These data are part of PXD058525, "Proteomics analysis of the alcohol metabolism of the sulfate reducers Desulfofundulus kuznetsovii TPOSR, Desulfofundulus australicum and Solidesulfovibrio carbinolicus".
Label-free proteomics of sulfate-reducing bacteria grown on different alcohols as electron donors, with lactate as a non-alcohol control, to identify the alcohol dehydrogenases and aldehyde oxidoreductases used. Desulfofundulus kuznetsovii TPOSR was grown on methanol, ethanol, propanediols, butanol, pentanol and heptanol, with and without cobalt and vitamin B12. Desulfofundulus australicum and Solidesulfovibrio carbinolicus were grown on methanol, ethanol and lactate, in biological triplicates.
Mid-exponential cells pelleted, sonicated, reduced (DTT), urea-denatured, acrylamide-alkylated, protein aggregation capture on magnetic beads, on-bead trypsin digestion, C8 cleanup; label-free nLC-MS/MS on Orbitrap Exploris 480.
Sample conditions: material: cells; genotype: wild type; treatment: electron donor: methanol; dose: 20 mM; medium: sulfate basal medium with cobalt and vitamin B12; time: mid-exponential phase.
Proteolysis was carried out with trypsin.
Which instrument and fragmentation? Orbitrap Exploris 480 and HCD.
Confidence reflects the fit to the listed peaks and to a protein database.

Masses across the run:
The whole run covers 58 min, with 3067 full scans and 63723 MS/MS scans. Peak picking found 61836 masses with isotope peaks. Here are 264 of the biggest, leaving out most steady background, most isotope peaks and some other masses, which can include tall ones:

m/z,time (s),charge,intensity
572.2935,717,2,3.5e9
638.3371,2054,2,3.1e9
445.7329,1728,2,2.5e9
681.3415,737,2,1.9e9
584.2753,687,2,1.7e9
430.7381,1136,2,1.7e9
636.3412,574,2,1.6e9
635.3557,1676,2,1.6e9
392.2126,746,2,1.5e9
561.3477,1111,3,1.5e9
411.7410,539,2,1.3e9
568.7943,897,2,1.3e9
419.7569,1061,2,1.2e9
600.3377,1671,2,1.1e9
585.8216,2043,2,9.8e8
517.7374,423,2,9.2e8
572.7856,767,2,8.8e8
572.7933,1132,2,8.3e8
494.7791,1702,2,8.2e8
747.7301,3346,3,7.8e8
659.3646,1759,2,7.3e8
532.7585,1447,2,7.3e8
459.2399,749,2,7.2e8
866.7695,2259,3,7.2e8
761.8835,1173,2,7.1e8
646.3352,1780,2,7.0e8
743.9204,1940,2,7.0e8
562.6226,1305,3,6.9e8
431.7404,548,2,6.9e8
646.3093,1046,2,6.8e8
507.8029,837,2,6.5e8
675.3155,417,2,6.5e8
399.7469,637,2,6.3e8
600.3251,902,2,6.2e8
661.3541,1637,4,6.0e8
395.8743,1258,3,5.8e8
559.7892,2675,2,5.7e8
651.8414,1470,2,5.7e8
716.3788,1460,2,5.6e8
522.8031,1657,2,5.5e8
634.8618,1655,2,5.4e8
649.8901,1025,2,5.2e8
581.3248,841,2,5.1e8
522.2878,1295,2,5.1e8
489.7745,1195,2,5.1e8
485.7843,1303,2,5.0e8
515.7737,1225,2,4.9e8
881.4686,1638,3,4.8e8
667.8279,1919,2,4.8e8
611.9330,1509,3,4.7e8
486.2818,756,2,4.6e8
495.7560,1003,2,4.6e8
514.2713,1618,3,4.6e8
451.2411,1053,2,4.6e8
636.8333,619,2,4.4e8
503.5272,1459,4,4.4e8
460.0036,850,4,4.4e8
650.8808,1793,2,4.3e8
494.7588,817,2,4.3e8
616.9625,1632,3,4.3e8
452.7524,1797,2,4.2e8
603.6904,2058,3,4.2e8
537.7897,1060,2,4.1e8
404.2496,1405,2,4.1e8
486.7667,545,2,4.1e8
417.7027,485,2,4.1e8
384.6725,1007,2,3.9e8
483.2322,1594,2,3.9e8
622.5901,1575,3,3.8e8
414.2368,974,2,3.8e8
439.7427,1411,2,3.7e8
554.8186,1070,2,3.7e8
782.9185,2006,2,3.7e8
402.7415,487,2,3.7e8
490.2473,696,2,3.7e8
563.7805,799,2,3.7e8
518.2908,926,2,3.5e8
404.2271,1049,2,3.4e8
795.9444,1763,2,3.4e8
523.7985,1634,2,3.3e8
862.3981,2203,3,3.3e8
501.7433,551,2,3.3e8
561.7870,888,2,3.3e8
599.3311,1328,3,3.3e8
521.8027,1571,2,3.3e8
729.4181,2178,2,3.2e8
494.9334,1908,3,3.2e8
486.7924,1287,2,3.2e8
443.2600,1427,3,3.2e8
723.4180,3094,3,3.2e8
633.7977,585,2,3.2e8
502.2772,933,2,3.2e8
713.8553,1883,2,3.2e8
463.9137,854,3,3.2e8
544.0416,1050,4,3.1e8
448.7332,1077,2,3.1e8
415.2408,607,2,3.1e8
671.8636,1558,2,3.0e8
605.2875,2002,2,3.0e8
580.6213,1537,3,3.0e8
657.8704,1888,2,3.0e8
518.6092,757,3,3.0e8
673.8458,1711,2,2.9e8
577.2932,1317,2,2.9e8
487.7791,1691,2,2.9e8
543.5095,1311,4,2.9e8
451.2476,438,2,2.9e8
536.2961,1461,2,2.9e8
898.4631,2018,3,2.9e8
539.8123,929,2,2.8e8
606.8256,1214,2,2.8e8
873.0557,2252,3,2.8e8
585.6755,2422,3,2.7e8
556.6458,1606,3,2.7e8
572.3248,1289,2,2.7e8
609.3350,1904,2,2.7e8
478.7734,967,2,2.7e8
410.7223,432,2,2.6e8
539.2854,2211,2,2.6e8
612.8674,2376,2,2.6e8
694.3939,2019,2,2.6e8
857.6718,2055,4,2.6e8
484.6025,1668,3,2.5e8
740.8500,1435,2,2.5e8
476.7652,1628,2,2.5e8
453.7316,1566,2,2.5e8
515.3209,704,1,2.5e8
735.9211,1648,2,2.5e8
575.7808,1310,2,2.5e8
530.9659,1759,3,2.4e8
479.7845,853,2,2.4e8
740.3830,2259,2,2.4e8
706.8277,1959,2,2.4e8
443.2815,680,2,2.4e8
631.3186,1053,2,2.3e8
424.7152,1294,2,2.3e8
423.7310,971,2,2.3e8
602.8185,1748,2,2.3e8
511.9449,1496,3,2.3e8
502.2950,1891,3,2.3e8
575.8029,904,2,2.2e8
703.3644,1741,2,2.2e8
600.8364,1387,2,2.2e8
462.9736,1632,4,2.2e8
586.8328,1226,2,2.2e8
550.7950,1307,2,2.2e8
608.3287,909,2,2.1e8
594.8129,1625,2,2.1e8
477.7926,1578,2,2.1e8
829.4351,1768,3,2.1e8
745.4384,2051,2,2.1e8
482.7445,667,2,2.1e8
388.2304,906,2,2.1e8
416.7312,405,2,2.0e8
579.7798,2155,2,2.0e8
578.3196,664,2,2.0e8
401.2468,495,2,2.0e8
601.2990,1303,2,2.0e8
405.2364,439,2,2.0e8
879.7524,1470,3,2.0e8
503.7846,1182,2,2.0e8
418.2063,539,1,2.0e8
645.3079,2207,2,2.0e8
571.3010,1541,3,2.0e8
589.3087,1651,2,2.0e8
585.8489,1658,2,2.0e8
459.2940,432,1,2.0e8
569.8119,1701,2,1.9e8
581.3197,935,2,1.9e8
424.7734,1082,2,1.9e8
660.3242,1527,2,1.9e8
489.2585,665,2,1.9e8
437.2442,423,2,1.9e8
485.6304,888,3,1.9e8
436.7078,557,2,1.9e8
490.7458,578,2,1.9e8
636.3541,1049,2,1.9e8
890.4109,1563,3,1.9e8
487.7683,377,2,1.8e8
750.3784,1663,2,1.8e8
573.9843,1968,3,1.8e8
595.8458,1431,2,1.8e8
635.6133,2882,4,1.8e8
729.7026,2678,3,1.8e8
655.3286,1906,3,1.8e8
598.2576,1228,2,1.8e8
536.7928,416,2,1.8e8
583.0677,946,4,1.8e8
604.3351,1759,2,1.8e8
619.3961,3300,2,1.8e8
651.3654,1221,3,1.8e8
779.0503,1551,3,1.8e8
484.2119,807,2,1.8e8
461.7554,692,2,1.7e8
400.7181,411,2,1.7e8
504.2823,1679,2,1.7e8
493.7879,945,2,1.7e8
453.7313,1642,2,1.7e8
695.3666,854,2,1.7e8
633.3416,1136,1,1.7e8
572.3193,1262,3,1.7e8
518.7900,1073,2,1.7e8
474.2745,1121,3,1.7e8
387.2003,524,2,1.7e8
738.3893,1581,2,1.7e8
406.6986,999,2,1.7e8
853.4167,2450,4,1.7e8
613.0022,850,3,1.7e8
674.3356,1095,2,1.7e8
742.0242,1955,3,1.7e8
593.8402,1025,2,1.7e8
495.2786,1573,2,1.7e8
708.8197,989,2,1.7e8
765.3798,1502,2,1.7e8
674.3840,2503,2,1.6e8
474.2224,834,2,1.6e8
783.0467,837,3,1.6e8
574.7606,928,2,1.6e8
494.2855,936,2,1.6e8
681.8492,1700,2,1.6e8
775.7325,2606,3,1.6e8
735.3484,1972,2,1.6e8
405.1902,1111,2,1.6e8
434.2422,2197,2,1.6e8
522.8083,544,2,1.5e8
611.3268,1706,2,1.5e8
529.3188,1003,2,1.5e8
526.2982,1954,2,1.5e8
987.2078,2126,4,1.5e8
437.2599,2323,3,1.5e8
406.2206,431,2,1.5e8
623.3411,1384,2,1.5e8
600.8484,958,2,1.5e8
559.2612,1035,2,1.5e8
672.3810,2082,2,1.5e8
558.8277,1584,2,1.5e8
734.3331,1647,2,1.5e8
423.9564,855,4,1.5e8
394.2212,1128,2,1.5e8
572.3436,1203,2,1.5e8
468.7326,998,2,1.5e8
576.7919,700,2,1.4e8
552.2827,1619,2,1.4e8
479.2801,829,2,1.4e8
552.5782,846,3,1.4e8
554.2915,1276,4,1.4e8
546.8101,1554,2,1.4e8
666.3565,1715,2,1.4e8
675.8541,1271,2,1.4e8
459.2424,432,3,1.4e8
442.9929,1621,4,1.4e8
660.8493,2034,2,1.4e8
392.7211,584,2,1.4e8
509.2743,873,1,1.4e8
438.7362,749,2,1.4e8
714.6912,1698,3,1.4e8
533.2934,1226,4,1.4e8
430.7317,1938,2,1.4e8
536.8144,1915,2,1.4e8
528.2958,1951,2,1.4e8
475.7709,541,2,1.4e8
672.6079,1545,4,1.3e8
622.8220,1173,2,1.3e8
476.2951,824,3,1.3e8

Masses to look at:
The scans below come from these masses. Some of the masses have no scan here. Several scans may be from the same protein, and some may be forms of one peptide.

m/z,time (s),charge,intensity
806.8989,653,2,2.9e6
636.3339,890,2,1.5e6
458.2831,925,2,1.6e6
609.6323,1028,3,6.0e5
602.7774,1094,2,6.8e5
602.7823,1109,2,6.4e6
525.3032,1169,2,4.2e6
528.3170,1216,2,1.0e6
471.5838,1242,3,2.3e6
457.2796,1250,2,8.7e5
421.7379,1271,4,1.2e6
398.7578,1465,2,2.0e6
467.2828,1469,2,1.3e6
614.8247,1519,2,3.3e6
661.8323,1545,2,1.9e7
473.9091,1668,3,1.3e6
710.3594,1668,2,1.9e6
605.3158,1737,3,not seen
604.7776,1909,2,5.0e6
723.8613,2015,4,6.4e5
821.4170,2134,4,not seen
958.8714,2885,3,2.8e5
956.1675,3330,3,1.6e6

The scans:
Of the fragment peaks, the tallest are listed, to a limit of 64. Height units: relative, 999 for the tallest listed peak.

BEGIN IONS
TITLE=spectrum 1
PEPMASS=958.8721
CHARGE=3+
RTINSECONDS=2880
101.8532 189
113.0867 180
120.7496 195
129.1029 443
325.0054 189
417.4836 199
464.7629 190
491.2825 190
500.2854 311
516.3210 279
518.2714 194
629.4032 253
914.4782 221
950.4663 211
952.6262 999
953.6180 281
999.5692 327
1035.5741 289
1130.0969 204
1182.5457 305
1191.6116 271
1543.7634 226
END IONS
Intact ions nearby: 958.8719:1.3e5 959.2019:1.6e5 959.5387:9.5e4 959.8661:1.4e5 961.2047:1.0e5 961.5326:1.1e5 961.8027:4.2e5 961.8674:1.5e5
Identified fragments: -
Likeliest peptide: no reliable match

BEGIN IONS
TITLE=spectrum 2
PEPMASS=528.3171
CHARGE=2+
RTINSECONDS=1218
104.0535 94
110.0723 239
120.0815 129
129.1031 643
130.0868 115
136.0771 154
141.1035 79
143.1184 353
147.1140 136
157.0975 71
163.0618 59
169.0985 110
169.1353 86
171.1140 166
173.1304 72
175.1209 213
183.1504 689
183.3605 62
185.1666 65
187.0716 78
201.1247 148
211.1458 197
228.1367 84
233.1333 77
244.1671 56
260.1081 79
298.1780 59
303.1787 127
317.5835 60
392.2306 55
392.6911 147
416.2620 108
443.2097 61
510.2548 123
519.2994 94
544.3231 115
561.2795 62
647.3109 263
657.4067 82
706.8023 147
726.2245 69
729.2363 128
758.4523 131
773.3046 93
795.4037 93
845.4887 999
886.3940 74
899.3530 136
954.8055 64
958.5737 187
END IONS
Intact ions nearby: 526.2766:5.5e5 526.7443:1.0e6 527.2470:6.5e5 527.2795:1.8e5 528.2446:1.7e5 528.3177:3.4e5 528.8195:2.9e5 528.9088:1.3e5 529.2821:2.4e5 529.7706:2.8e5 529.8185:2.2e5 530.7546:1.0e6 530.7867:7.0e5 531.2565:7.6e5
Identified fragments:
y1: 175.1209
a2: 183.1504
b2: 211.1458
b3: 298.1780
y2: 303.1787
y3: 416.2620
b5-17: 510.2548
y5: 657.4067
y6: 758.4523
y7: 845.4887
y8: 958.5737
Likeliest peptide: PISTQIIQR
P(correct): 0.99
Protein: Adenylosuccinate lyase (C3Y92_19930, A0A4P6HRR1, Solidesulfovibrio carbinolicus)

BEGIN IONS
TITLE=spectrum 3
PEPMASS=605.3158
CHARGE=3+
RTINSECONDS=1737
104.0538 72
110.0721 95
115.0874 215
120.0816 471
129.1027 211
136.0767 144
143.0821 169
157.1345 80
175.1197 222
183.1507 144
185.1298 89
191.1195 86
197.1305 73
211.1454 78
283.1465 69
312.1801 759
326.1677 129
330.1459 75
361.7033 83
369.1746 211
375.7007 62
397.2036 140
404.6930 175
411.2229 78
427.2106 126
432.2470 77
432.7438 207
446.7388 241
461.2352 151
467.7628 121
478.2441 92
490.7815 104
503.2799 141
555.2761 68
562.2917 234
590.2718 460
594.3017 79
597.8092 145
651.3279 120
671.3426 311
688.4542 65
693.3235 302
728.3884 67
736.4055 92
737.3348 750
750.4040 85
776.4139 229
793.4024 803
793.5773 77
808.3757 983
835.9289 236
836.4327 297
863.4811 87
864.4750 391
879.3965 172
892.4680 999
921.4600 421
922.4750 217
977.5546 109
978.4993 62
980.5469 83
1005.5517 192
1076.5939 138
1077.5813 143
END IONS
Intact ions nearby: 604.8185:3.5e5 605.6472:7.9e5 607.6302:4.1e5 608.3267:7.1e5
Identified fragments:
Imm-M: 104.0538
Imm-F: 120.0816
y1: 175.1197
y8^2: 478.2441
y10^2: 562.2917
y11^2: 597.8092
y12^2: 671.3426
y14^2: 776.4139
Likeliest peptide: FNPIFAPAPSPMDRPR with an M+1 precursor
P(correct): 0.85
Protein: Flagellum-specific ATP synthase FliI (fliI, A0A4P6HR36, Solidesulfovibrio carbinolicus)

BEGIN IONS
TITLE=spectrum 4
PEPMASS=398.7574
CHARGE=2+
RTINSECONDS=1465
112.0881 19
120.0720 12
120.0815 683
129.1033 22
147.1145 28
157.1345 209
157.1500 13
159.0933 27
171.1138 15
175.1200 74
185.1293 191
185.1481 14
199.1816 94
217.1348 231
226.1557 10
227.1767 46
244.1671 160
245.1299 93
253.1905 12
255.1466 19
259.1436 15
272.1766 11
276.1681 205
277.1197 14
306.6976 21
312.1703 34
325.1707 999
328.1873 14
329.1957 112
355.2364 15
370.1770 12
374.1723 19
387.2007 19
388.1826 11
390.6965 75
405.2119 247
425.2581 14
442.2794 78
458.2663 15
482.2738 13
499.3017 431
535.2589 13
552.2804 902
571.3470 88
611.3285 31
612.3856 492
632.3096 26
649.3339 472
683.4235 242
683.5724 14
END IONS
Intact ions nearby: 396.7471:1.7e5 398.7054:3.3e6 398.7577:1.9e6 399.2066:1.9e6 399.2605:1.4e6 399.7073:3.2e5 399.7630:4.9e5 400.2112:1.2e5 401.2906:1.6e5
Identified fragments:
Imm-R-17: 112.0881
a2: 157.1345
y1: 175.1200
b2: 185.1293
y2-17: 255.1466
y2: 272.1766
y6^2: 306.6976
y3-17: 312.1703
y3: 329.1957
b4: 355.2364
y4-17: 425.2581
y4: 442.2794
y5-17: 482.2738
y5: 499.3017
y6: 612.3856
y7: 683.4235
Likeliest peptide: LALGIGPR
P(correct): 0.99
Protein: PilZ domain-containing protein (C3Y92_14715, A0A4P6HVH9, Solidesulfovibrio carbinolicus)

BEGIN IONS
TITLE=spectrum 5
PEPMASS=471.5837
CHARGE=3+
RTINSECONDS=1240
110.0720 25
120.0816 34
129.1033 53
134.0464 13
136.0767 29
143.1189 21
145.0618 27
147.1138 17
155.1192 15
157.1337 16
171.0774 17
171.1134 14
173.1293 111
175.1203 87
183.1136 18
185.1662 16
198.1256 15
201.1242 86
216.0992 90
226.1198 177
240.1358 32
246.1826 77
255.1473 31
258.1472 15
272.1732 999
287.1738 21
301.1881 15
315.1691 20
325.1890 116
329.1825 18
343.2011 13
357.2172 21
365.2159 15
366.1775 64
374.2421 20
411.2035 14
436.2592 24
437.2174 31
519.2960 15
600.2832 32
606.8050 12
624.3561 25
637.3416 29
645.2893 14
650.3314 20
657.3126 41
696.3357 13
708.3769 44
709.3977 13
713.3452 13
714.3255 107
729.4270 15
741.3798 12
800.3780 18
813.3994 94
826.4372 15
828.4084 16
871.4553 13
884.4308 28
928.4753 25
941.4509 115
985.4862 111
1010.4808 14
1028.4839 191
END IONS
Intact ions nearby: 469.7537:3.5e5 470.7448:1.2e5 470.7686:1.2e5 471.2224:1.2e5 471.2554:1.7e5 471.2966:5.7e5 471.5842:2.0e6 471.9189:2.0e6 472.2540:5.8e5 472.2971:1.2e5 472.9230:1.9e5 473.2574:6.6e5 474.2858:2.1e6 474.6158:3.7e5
Identified fragments:
Imm-H: 110.0720
Imm-Y: 136.0767
internal AV-28: 143.1189
internal SG: 145.0618
internal AV: 171.1134
a2: 173.1293
y1: 175.1203
b2-18: 183.1136
b2: 201.1242
internal SGA: 216.0992
b3-18: 240.1358
y2-17: 255.1473
b3: 258.1472
y2: 272.1732
a4: 301.1881
internal SGAV: 315.1691
b4: 329.1825
internal HLD: 366.1775
internal AHLD: 437.2174
y12^2: 606.8050
y5: 637.3416
y13^2: 650.3314
y6: 708.3769
y7: 871.4553
y8: 928.4753
y9: 985.4862
Likeliest peptide: ISGAVGGYAHLDPR
P(correct): 0.99
Protein: Adenylosuccinate lyase (C3Y92_19930, A0A4P6HRR1, Solidesulfovibrio carbinolicus)

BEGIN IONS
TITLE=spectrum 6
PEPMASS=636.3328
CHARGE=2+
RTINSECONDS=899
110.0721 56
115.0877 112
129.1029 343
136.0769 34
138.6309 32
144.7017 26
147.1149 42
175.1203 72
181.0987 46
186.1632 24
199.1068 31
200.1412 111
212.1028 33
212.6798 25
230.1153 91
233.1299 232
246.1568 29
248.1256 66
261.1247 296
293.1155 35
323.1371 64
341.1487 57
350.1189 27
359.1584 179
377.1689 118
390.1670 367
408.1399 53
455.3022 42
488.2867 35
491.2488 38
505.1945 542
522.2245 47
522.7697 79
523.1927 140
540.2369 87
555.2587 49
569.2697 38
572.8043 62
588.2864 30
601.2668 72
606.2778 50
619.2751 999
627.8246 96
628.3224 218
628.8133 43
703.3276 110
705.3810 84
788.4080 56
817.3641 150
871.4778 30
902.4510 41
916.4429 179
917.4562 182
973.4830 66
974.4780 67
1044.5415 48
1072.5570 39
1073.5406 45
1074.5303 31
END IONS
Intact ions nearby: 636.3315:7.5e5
Identified fragments:
y1: 175.1203
a2: 200.1412
y2: 246.1568
b4: 455.3022
y4: 491.2488
y9^2: 522.7697
y5: 606.2778
parent-17^2: 627.8246
y6: 703.3276
y7: 817.3641
y8: 916.4429
y9: 1044.5415
Likeliest peptide: NLKVNPDNMAR
P(correct): 0.99
Protein: Adenylosuccinate lyase (C3Y92_19930, A0A4P6HRR1, Solidesulfovibrio carbinolicus)

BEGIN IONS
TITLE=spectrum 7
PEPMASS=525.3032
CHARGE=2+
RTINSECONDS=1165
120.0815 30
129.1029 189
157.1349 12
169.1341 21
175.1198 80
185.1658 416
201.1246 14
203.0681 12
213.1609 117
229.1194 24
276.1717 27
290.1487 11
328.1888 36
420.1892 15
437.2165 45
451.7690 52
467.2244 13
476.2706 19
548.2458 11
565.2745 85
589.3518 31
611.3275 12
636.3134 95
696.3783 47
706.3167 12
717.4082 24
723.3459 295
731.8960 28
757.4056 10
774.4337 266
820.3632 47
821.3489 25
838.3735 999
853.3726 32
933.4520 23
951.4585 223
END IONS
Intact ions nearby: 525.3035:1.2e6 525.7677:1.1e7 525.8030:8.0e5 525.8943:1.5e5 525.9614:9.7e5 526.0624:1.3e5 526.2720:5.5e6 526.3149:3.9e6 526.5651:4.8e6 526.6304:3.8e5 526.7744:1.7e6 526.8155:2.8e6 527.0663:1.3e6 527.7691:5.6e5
Identified fragments:
Imm-F: 120.0815
y1: 175.1198
b2: 276.1717
y8^2: 451.7690
y4: 476.2706
y5: 589.3518
y6: 717.4082
y7-17: 757.4056
y7: 774.4337
Likeliest peptide: FKGQLMIGR
P(correct): 0.99
Protein: Adenylosuccinate lyase (C3Y92_19930, A0A4P6HRR1, Solidesulfovibrio carbinolicus)
Further peaks fit a co-eluting peptide: VLDSAQFDR (2+), giving b2 213.1609, y2 290.1487, b3 328.1888, y3 437.2165, y4 565.2745, y5 636.3134, y6 723.3459, y7 838.3735, y8 951.4585

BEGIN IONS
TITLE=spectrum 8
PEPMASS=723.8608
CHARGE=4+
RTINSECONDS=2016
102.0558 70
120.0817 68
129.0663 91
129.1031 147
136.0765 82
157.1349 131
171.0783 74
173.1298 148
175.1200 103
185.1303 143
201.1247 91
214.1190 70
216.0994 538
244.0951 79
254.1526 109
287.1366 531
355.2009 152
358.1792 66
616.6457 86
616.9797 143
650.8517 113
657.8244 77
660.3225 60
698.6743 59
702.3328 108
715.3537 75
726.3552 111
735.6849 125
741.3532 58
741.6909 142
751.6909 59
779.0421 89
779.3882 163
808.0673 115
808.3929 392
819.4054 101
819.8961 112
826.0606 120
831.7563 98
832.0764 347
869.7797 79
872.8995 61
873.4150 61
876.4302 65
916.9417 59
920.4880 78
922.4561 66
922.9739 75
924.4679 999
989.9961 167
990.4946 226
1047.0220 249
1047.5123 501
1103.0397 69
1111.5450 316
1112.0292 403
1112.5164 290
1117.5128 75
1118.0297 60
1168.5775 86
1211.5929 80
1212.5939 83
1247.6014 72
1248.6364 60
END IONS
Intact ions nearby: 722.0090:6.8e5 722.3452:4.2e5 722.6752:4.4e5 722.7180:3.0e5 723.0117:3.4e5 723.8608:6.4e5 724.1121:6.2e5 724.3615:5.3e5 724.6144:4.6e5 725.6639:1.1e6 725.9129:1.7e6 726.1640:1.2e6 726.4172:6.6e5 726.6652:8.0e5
Identified fragments:
Imm-E: 102.0558
y1: 175.1200
b2: 216.0994
b3: 287.1366
y15^3: 616.6457
y15^3 13C: 616.9797
y11^2: 657.8244
b17^3: 660.3225
y12^2: 726.3552
y18^3: 741.3532
y18^3 13C: 741.6909
y19^3: 779.0421
y20^3: 808.0673
y13^2: 819.4054
y21^3: 831.7563
y15^2: 924.4679
y16^2: 989.9961
y16^2 13C: 990.4946
y17^2: 1047.0220
y18-17^2: 1103.0397
y18^2: 1111.5450
y10-17: 1168.5775
y20^2: 1211.5929
Likeliest peptide: TNALASLENMPLWHERDISHSSVER
P(correct): 0.99
Protein: Adenylosuccinate lyase (C3Y92_19930, A0A4P6HRR1, Solidesulfovibrio carbinolicus)

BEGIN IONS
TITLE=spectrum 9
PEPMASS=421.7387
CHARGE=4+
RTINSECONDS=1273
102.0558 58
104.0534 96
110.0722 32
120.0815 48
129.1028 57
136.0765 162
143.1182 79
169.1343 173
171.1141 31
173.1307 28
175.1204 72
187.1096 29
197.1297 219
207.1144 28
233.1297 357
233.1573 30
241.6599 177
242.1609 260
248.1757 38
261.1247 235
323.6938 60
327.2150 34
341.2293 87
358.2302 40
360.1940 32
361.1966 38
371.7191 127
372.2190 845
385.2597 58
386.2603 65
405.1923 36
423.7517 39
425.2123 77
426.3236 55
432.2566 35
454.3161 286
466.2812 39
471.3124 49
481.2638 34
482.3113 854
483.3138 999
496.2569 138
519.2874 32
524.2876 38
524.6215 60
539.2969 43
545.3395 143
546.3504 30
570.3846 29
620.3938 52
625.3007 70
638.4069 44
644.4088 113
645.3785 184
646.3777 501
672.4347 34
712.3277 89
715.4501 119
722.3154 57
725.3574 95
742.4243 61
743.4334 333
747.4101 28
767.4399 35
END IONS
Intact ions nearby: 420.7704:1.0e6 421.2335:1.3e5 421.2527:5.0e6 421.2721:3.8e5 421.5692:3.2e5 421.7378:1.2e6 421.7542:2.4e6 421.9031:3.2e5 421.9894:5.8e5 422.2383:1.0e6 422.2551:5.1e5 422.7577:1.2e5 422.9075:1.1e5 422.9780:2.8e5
Identified fragments:
Imm-E: 102.0558
Imm-M: 104.0534
y1-18: 129.1028
a2: 143.1182
b2: 171.1141
b3: 327.2150
y6^2: 358.2302
y7^2: 423.7517
y3: 432.2566
y8^2: 481.2638
y14^3: 524.2876
y14^3 13C: 524.6215
y4: 545.3395
y5: 644.4088
y6: 715.4501
Likeliest peptide: LGRVPEADMAVIREK
P(correct): 0.90
Protein: Adenylosuccinate lyase (C3Y92_19930, A0A4P6HRR1, Solidesulfovibrio carbinolicus)
Further peaks fit a co-eluting peptide: VPYPPLR (2+), giving y1 175.1204, b2 197.1297, b3 360.1940, y3 385.2597, y4 482.3113, y5 645.3785, y6 742.4243

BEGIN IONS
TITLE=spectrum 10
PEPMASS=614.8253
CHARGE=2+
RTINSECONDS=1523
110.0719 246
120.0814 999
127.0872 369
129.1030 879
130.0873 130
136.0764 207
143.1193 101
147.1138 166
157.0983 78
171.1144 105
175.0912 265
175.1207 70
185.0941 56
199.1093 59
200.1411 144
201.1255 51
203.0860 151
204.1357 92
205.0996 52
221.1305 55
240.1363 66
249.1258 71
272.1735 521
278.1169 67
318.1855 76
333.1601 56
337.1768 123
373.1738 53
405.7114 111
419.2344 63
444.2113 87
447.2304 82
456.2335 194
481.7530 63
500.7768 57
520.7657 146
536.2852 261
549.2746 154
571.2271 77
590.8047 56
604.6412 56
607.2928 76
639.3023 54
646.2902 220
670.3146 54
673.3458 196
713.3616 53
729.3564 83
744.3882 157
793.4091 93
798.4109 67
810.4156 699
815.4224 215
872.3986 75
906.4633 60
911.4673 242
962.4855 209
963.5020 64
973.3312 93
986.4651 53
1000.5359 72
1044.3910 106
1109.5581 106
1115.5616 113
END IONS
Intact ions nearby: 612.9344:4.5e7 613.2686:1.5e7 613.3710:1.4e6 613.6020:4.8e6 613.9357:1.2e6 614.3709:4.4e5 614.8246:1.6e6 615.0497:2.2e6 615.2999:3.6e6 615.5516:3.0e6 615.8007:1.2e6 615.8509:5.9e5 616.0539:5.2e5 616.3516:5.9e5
Identified fragments: -
Likeliest peptide: no reliable match
Part of the spectrum fits: AMAKEDPEKYNAFFAAHGQGFK (4+), giving y1 147.1138, b2 203.0860, y5 536.2852, b6 646.2902, y6 673.3458, y9 962.4855, y10 1109.5581

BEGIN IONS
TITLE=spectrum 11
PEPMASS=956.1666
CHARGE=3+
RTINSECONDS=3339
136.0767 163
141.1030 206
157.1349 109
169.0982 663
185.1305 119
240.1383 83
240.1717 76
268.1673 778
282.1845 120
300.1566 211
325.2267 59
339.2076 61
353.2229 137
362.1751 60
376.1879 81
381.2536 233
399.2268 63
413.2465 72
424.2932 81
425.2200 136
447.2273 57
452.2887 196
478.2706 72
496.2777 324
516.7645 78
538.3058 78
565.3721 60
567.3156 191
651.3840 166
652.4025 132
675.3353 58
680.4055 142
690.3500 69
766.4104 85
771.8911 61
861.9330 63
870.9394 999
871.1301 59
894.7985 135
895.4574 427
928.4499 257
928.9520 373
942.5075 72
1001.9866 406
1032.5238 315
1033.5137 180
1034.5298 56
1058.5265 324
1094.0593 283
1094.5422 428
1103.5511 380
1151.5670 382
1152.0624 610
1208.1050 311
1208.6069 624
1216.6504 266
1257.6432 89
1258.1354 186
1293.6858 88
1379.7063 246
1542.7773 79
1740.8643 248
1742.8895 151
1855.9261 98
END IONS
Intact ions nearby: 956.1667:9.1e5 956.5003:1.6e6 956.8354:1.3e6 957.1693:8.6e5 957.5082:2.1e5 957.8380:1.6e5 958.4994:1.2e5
Identified fragments:
Imm-Y: 136.0767
internal AP-28: 141.1030
a2: 157.1349
internal AP: 169.0982
b2: 185.1305
internal APA: 240.1383
internal PAV: 268.1673
b3: 282.1845
internal LDA: 300.1566
a4: 325.2267
internal APAV: 339.2076
b4: 353.2229
internal PTY: 362.1751
internal LFD: 376.1879
internal PAVL: 381.2536
internal AVLD: 399.2268
internal LDAL: 413.2465
a5: 424.2932
y3: 425.2200
internal DALF: 447.2273
b5: 452.2887
internal PAVLD: 496.2777
y8^2: 516.7645
y4: 538.3058
b6: 565.3721
internal PAVLDA: 567.3156
y5: 651.3840
b7: 680.4055
y11^2: 690.3500
y6: 766.4104
y12^2: 771.8911
y14-18^2: 861.9330
y14^2: 870.9394
y23^3: 894.7985
y7: 895.4574
y15^2: 928.4499
y15^2 13C: 928.9520
y16^2: 1001.9866
y8: 1032.5238
y17^2: 1058.5265
y18^2: 1094.0593
y9: 1103.5511
y19^2: 1151.5670
y19^2 13C: 1152.0624
y20^2: 1208.1050
y20^2 13C: 1208.6069
y10: 1216.6504
y21^2: 1257.6432
y21^2 13C: 1258.1354
y11: 1379.7063
y12: 1542.7773
y14: 1740.8643
y15: 1855.9261
Likeliest peptide: LAPAVLDALFDPTYYLAHEDLIYSR
P(correct): 0.99
Protein: Adenylosuccinate lyase (C3Y92_19930, A0A4P6HRR1, Solidesulfovibrio carbinolicus)

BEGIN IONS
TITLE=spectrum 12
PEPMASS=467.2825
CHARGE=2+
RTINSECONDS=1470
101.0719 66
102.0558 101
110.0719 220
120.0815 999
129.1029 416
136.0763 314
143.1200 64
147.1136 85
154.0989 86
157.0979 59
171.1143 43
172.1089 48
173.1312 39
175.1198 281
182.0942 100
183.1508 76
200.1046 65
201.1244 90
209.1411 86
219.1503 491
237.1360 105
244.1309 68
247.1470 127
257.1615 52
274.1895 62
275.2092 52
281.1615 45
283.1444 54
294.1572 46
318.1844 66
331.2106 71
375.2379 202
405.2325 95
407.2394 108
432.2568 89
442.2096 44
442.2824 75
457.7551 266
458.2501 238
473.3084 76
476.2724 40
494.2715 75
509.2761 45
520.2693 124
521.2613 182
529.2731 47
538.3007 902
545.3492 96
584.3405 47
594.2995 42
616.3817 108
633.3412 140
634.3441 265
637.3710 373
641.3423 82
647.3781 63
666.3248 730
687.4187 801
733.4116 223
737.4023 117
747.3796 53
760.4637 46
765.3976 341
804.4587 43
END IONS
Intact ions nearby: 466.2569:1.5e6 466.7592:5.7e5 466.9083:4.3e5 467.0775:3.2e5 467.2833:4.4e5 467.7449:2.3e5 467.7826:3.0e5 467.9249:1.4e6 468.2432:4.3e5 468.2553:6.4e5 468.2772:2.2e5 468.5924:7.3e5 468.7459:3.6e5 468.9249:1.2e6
Identified fragments:
Imm-F: 120.0815
y1: 175.1198
a2: 219.1503
b2: 247.1470
y2-17: 257.1615
y2: 274.1895
b3: 318.1844
y3: 331.2106
y4: 432.2568
y5: 545.3492
y6: 616.3817
y7: 687.4187
Likeliest peptide: FVAALTGVR
P(correct): 0.99
Protein: Adenylosuccinate lyase (C3Y92_19930, A0A4P6HRR1, Solidesulfovibrio carbinolicus)
Further peaks fit a co-eluting peptide: HVGLSGDVVYTVR (3+), giving b2 237.1360, b3 294.1572, y3 375.2379, b4 407.2394, b5 494.2715, y4 538.3007, y5 637.3710, b7 666.3248, b8 765.3976

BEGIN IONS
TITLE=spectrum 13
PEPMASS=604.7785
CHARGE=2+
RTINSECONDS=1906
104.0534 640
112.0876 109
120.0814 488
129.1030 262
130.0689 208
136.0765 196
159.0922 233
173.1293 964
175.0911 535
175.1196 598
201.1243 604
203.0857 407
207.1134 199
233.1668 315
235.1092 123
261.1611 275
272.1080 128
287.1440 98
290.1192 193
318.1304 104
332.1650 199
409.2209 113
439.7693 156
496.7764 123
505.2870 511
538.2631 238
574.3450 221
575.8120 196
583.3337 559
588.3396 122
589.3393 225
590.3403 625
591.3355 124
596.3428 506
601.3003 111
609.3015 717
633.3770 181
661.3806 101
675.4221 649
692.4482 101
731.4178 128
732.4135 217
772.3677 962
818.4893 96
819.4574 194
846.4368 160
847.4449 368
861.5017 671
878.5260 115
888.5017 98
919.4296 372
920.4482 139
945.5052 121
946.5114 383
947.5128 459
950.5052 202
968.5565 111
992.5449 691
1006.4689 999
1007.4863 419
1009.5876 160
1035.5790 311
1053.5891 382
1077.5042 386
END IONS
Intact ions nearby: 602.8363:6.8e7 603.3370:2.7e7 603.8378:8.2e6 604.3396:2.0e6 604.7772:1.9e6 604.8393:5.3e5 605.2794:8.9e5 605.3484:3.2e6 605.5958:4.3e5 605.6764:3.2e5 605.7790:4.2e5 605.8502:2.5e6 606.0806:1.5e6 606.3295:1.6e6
Identified fragments:
Imm-M: 104.0534
Imm-R-17: 112.0876
Imm-F: 120.0814
Imm-Y: 136.0765
a2: 175.0911
y1: 175.1196
b2: 203.0857
b3-18: 272.1080
b3: 290.1192
y3: 409.2209
y4: 538.2631
y5: 609.3015
y6: 772.3677
y7: 919.4296
y8: 1006.4689
y9: 1077.5042
Likeliest peptide: MASFYAEFSR
P(correct): 0.99
Protein: Adenylosuccinate lyase (C3Y92_19930, A0A4P6HRR1, Solidesulfovibrio carbinolicus)

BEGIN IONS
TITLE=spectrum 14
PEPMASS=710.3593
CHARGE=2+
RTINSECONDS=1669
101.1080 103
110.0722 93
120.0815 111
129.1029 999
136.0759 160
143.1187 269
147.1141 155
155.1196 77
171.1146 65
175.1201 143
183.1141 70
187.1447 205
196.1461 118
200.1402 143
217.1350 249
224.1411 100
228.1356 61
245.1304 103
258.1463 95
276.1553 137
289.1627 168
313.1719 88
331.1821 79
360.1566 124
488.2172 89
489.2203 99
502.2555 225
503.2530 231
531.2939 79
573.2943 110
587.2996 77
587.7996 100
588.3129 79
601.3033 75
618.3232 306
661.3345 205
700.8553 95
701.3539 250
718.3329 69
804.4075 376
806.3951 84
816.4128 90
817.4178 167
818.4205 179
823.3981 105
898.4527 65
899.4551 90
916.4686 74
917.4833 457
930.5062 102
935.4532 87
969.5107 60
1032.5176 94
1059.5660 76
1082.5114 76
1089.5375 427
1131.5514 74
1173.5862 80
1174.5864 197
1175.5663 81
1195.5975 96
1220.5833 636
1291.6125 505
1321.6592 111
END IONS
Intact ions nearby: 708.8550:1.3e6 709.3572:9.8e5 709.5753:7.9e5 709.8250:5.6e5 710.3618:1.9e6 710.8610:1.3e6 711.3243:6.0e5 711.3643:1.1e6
Identified fragments:
a1: 101.1080
y1: 175.1201
b2-17: 183.1141
b2: 200.1402
y2: 289.1627
b3-18: 313.1719
b3: 331.1821
y4: 531.2939
y5-17: 601.3033
y5: 618.3232
parent-18^2: 701.3539
y6: 804.4075
y7: 917.4833
y8: 1032.5176
y9: 1089.5375
b10: 1131.5514
y10: 1220.5833
y11: 1291.6125
Likeliest peptide: KAMGDLWSLENR
P(correct): 0.99
Protein: Adenylosuccinate lyase (C3Y92_19930, A0A4P6HRR1, Solidesulfovibrio carbinolicus)

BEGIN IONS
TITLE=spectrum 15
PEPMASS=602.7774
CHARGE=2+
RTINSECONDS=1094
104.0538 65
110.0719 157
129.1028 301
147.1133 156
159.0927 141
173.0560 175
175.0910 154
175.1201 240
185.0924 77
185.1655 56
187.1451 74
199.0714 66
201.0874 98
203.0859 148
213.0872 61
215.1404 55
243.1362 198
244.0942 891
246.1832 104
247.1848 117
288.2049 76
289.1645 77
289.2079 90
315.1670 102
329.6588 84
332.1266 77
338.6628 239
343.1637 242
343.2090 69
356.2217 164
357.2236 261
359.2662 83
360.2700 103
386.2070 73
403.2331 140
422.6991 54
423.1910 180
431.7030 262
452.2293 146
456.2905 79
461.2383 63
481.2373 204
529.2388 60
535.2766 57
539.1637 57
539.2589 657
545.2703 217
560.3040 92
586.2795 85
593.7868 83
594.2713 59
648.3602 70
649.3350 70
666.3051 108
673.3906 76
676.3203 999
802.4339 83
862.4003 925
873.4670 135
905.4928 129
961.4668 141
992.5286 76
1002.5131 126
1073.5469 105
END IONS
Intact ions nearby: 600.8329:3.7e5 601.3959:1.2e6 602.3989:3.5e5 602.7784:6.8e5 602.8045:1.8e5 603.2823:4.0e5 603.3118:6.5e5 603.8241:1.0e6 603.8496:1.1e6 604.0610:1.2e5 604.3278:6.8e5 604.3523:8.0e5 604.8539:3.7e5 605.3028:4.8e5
Identified fragments:
Imm-H: 110.0719
Imm-W: 159.0927
b2: 173.0560
y1: 175.1201
b3: 244.0942
y3: 289.1645
a4: 315.1670
y6-18^2: 329.6588
y6^2: 338.6628
b4: 343.1637
y7-18^2: 422.6991
y7-17^2: 423.1910
y7^2: 431.7030
y4: 452.2293
y8^2: 481.2373
b5: 529.2388
y5: 539.2589
y10^2: 545.2703
parent-18^2: 593.7868
parent-17^2: 594.2713
b6: 666.3051
y6: 676.3203
y7: 862.4003
y8: 961.4668
Likeliest peptide: DGAVWHSYGGR
P(correct): 0.90
Protein: Lipoprotein (C3Y92_00940, A0A4P6HXA6, Solidesulfovibrio carbinolicus)
Further peaks fit a co-eluting peptide: DPSGTVLSTAEK (2+), giving y1 147.1133, b2 213.0872, y5 535.2766, y6 648.3602, y9 905.4928, y10 992.5286

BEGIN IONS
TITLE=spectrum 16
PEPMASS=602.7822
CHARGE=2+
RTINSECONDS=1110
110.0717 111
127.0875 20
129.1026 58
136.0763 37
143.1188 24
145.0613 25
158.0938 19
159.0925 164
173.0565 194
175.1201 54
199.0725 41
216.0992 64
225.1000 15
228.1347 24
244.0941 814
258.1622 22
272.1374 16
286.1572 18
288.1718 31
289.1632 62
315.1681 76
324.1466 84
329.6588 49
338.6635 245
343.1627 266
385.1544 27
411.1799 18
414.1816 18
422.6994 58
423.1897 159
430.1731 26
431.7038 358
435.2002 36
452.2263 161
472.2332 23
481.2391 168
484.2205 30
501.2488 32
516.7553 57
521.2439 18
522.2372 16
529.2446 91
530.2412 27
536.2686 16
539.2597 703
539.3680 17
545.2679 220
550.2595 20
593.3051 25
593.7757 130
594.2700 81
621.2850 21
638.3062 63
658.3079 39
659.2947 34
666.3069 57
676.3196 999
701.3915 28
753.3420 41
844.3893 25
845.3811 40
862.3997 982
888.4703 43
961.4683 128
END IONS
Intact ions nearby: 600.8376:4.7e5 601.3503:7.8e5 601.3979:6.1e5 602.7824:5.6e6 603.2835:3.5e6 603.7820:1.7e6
Same precursor as scan 15 and at about the same time. Shared peaks include scan 15's y5, y6, y6^2, y7, y7^2, y8, y8^2 and y10^2.
Identified fragments:
Imm-H: 110.0717
Imm-Y: 136.0763
a2: 145.0613
y1-17: 158.0938
Imm-W: 159.0925
b2: 173.0565
y1: 175.1201
a3: 216.0992
internal HS: 225.1000
internal GAV: 228.1347
b3: 244.0941
internal VW-28: 258.1622
y3-17: 272.1374
internal VW: 286.1572
y3: 289.1632
a4: 315.1681
internal WH: 324.1466
y6-18^2: 329.6588
y6^2: 338.6635
b4: 343.1627
internal WHS: 411.1799
y7-18^2: 422.6994
y7-17^2: 423.1897
y7^2: 431.7038
y4-17: 435.2002
y4: 452.2263
y8-18^2: 472.2332
y8^2: 481.2391
a5: 501.2488
y9^2: 516.7553
y5-18: 521.2439
y5-17: 522.2372
b5: 529.2446
y5: 539.2597
y10^2: 545.2679
parent-18^2: 593.7757
parent-17^2: 594.2700
a6: 638.3062
y6-18: 658.3079
y6-17: 659.2947
b6: 666.3069
y6: 676.3196
b7: 753.3420
y7-18: 844.3893
y7-17: 845.3811
y7: 862.3997
y8: 961.4683
Likeliest peptide: DGAVWHSYGGR
P(correct): 0.99
Protein: Lipoprotein (C3Y92_00940, A0A4P6HXA6, Solidesulfovibrio carbinolicus)

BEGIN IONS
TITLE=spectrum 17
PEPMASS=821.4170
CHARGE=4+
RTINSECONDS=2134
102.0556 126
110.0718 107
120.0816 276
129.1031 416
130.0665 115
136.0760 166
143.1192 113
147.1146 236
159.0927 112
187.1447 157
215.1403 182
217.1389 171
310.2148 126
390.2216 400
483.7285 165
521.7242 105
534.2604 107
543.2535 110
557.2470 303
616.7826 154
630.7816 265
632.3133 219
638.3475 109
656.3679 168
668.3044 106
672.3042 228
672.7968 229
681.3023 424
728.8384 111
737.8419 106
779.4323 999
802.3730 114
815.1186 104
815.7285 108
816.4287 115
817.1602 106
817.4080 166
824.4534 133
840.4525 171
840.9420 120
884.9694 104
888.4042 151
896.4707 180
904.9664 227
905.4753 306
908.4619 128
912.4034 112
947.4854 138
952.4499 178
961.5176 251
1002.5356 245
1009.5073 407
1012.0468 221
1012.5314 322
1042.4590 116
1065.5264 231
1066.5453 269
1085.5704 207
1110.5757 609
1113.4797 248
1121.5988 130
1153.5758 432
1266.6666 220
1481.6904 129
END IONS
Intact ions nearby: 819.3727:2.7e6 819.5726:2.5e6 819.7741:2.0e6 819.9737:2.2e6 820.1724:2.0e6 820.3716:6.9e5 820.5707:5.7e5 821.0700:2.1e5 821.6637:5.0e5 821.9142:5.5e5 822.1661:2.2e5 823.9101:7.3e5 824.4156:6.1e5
Identified fragments:
Imm-E: 102.0556
Imm-H: 110.0718
Imm-F: 120.0816
y1-18: 129.1031
Imm-Y: 136.0760
y1: 147.1146
Imm-W: 159.0927
internal TI-28: 187.1447
internal TI: 215.1403
y7^2: 390.2216
b9^2: 521.7242
internal PSSYV: 534.2604
b10^2: 557.2470
b11^2: 630.7816
b6: 668.3044
b12-18^2: 672.3042
b12-17^2: 672.7968
b12^2: 681.3023
b13-18^2: 728.8384
b13^2: 737.8419
y7: 779.4323
b14^2: 802.3730
parent-17^4: 817.1602
parent-17^4 13C: 817.4080
y16^2: 840.4525
b16^2: 888.4042
y17-17^2: 896.4707
y17^2: 904.9664
y17^2 13C: 905.4753
y8: 908.4619
b17^2: 952.4499
y18^2: 961.5176
y9: 1009.5073
y19^2: 1012.0468
b9: 1042.4590
b19^2: 1065.5264
y10: 1066.5453
y20^2: 1085.5704
b10: 1113.4797
y11: 1153.5758
y12: 1266.6666
Likeliest peptide: SGEEHKGWMAFTIEGDKLISGTEPSSYVVK
P(correct): 0.90
Protein: Lipoprotein (C3Y92_00940, A0A4P6HXA6, Solidesulfovibrio carbinolicus)

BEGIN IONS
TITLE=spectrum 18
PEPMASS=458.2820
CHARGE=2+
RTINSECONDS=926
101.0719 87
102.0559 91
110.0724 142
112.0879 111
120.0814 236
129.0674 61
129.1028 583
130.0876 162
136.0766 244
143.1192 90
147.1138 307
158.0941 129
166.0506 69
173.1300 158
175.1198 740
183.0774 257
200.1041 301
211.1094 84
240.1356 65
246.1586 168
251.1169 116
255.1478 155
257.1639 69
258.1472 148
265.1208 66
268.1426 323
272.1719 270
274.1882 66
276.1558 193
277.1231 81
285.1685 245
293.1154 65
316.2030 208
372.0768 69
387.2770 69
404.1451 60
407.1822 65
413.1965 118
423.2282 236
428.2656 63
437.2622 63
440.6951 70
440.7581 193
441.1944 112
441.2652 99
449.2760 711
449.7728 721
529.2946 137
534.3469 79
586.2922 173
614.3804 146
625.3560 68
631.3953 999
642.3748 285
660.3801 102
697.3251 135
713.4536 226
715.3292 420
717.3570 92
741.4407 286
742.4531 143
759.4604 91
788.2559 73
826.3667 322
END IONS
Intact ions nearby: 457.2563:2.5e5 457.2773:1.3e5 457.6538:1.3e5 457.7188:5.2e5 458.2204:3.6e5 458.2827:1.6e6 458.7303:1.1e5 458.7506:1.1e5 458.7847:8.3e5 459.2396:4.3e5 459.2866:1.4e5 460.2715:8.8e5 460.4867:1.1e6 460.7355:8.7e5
Identified fragments:
a1: 101.0719
Imm-R-17: 112.0879
Imm-F: 120.0814
y1-17: 158.0941
y1: 175.1198
y2-17: 257.1639
b2-17: 268.1426
y2: 274.1882
b2: 285.1685
y5^2: 316.2030
y3: 387.2770
parent-18^2: 449.2760
parent-17^2: 449.7728
b4: 529.2946
y4: 534.3469
a5: 614.3804
b5-17: 625.3560
y5: 631.3953
b5: 642.3748
a6: 713.4536
b6: 741.4407
Likeliest peptide: QRPFIVR
P(correct): 0.98
Protein: N-acetyltransferase domain-containing protein (C3Y92_15250, A0A4P6HQQ3, Solidesulfovibrio carbinolicus)

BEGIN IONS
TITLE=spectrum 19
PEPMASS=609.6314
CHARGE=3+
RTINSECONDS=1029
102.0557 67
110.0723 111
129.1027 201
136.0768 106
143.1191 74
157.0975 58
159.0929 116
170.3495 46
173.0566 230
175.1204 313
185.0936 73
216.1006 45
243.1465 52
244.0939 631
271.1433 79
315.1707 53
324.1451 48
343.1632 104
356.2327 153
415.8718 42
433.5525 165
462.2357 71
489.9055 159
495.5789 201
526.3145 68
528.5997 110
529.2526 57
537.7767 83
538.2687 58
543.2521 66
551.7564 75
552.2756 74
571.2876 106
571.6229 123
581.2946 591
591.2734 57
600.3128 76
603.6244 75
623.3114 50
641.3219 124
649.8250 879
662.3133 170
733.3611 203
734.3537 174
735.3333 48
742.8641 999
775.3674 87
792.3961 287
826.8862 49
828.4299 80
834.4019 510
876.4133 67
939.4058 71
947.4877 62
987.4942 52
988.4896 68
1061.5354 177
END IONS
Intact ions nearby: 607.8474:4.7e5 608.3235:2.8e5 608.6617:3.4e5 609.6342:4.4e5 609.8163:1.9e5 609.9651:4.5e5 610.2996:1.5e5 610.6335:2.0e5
Against scan 16, the neutral mass is about 622.32 Da heavier. Shared peaks include that scan's b2, b3, b4 and y1. Shifted by that mass, divided by the ion's charge: that scan's y6^2 to 649.8250 (y11^2 here), y7^2 to 742.8641 (y12^2 here), y8^2 to 792.3961 (y13^2 here).
Identified fragments:
Imm-H: 110.0723
Imm-Y: 136.0768
Imm-W: 159.0929
b2: 173.0566
y1: 175.1204
a3: 216.1006
b3: 244.0939
a4: 315.1707
internal WH: 324.1451
b4: 343.1632
y4: 526.3145
y13^3: 528.5997
y9^2: 537.7767
y15^3: 571.2876
y15^3 13C: 571.6229
y10^2: 581.2946
parent-18^3: 603.6244
y11^2: 649.8250
y12-17^2: 734.3537
y12^2: 742.8641
y13^2: 792.3961
b15^2: 826.8862
Likeliest peptide: DGAVWHSYGGRDTLHR
P(correct): 0.99
Protein: Lipoprotein (C3Y92_00940, A0A4P6HXA6, Solidesulfovibrio carbinolicus)
Further peaks fit a co-eluting peptide: GVGGITAAEATDR (2+), giving b2 157.0975, b4 271.1433, y4 462.2357, y5 591.2734, y6 662.3133, y8 834.4019, y9 947.4877

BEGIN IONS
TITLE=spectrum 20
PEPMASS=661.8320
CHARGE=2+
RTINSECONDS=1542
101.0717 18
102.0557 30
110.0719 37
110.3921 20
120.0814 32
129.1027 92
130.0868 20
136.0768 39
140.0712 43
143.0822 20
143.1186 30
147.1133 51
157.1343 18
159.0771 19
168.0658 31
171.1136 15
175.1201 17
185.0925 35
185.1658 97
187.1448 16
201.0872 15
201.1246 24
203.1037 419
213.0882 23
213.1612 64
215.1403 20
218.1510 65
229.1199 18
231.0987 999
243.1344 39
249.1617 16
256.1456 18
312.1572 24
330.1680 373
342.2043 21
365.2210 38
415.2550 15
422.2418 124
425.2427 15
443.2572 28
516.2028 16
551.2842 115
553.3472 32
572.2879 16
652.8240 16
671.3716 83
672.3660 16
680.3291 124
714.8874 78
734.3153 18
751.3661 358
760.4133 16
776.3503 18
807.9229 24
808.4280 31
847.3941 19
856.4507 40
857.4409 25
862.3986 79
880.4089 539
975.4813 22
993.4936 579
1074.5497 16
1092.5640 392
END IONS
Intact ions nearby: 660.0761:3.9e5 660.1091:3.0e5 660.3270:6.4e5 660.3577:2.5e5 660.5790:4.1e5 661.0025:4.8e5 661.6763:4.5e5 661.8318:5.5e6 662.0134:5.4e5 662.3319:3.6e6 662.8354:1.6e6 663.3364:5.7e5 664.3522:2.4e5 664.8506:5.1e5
Identified fragments:
Imm-E: 102.0557
Imm-F: 120.0814
y1-18: 129.1027
y1-17: 130.0868
y1: 147.1133
internal VL-28: 185.1658
internal EA: 201.0872
y2-17: 201.1246
a2: 203.1037
b2-18: 213.0882
internal VL: 213.1612
internal LE-28: 215.1403
y2: 218.1510
internal EV: 229.1199
b2: 231.0987
internal LE: 243.1344
b3-18: 312.1572
b3: 330.1680
internal EVL: 342.2043
y3: 365.2210
a4: 415.2550
y4: 422.2418
b4-18: 425.2427
b4: 443.2572
y5: 551.2842
parent-18^2: 652.8240
y6: 680.3291
y7: 751.3661
y8-18: 862.3986
y8: 880.4089
y9-18: 975.4813
y9: 993.4936
y10-18: 1074.5497
y10: 1092.5640
Likeliest peptide: TEVLEAEEGFAK
P(correct): 0.99
Protein: Adenylosuccinate lyase (C3Y92_19930, A0A4P6HRR1, Solidesulfovibrio carbinolicus)

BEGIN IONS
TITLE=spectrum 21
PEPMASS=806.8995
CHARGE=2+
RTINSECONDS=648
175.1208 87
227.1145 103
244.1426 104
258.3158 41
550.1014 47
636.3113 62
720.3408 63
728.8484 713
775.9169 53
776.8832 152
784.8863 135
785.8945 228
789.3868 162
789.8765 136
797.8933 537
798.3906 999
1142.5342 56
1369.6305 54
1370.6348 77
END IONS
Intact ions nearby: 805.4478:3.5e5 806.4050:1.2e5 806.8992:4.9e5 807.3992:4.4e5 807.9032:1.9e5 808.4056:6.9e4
Identified fragments:
y1: 175.1208
b2-17: 227.1145
b2: 244.1426
y5: 636.3113
b6: 720.3408
parent-18^2: 797.8933
parent-17^2: 798.3906
y11: 1369.6305
y11 13C: 1370.6348
Likeliest peptide: SRPSEYTRPNSYR
P(correct): 0.90
Protein: Lipoprotein (C3Y92_00940, A0A4P6HXA6, Solidesulfovibrio carbinolicus)

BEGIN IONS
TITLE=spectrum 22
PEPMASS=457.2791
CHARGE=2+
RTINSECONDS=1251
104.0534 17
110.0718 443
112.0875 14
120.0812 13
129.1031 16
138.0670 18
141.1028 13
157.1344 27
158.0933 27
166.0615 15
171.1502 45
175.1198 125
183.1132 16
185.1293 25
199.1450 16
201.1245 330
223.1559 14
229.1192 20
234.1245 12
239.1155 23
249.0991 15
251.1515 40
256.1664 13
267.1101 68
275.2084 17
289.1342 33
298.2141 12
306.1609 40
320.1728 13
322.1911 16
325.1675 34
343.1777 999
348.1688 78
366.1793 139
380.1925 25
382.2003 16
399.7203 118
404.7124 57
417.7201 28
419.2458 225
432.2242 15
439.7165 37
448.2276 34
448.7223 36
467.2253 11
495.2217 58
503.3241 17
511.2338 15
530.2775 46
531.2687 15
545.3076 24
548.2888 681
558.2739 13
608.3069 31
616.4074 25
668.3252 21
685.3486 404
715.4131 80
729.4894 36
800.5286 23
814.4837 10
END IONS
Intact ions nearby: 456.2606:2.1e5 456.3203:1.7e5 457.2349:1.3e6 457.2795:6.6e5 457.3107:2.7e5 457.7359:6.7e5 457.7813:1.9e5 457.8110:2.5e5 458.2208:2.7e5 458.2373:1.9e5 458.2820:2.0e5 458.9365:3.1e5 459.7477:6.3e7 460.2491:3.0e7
Identified fragments:
Imm-R-17: 112.0875
y1-17: 158.0933
a2: 171.1502
y1: 175.1198
b2: 199.1450
b3: 256.1664
internal LIA: 298.2141
y3-18: 343.1777
y4: 432.2242
y5: 545.3076
y7: 715.4131
y8: 814.4837
Likeliest peptide: VVGLIAEGR
P(correct): 0.99
Protein: Flagellum-specific ATP synthase FliI (fliI, A0A4P6HR36, Solidesulfovibrio carbinolicus)
Further peaks fit a co-eluting peptide: DLHELMR (2+), giving b2 229.1192, y2 306.1609, b3 366.1793, y3 419.2458, b4 495.2217, y4 548.2888, b5 608.3069, y5 685.3486

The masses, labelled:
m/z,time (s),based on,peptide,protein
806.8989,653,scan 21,SRPSEYTRPNSYR,Lipoprotein (A0A4P6HXA6)
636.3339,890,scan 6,NLKVNPDNMAR,Adenylosuccinate lyase (A0A4P6HRR1)
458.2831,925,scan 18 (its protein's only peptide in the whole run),QRPFIVR,N-acetyltransferase domain-containing protein (A0A4P6HQQ3) (rests on one peptide)
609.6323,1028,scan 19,DGAVWHSYGGRDTLHR,Lipoprotein (A0A4P6HXA6)
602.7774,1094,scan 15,DGAVWHSYGGR,Lipoprotein (A0A4P6HXA6)
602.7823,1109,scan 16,DGAVWHSYGGR,Lipoprotein (A0A4P6HXA6)
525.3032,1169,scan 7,FKGQLMIGR,Adenylosuccinate lyase (A0A4P6HRR1)
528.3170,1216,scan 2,PISTQIIQR,Adenylosuccinate lyase (A0A4P6HRR1)
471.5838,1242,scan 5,ISGAVGGYAHLDPR,Adenylosuccinate lyase (A0A4P6HRR1)
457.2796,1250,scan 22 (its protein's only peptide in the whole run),VVGLIAEGR,fliI (rests on one peptide)
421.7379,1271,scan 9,LGRVPEADMAVIREK,Adenylosuccinate lyase (A0A4P6HRR1)
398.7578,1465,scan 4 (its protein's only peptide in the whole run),LALGIGPR,PilZ domain-containing protein (A0A4P6HVH9) (rests on one peptide)
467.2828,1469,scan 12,FVAALTGVR,Adenylosuccinate lyase (A0A4P6HRR1)
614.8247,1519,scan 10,unassigned,-
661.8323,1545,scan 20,TEVLEAEEGFAK,Adenylosuccinate lyase (A0A4P6HRR1)
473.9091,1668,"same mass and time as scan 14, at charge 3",KAMGDLWSLENR,Adenylosuccinate lyase (A0A4P6HRR1)
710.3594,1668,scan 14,KAMGDLWSLENR,Adenylosuccinate lyase (A0A4P6HRR1)
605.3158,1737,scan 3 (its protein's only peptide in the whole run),FNPIFAPAPSPMDRPR with an M+1 precursor,fliI (rests on one peptide)
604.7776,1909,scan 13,MASFYAEFSR,Adenylosuccinate lyase (A0A4P6HRR1)
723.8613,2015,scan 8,TNALASLENMPLWHERDISHSSVER,Adenylosuccinate lyase (A0A4P6HRR1)
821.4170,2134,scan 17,SGEEHKGWMAFTIEGDKLISGTEPSSYVVK,Lipoprotein (A0A4P6HXA6)
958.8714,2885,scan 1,unassigned,-
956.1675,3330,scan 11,LAPAVLDALFDPTYYLAHEDLIYSR,Adenylosuccinate lyase (A0A4P6HRR1)

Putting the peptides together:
- Scans 2, 5, 6, 7, 8, 9, 11, 12, 13, 14 and 20: 11 peptides of Adenylosuccinate lyase (C3Y92_19930, A0A4P6HRR1, Solidesulfovibrio carbinolicus). These scans cover residues 8-19, 37-51, 131-139, 154-163, 168-176, 180-193, 208-216, 246-257, 286-310, 333-343 and 403-427 of its 430 residues.
- Scans 3 and 22: 2 peptides of Flagellum-specific ATP synthase FliI (fliI, A0A4P6HR36, Solidesulfovibrio carbinolicus). These scans cover residues 28-36 and 126-141 of its 441 residues.
- Scans 15, 16, 17, 19 and 21: 4 peptides of Lipoprotein (C3Y92_00940, A0A4P6HXA6, Solidesulfovibrio carbinolicus). These scans cover residues 52-64 and 85-130 of its 134 residues.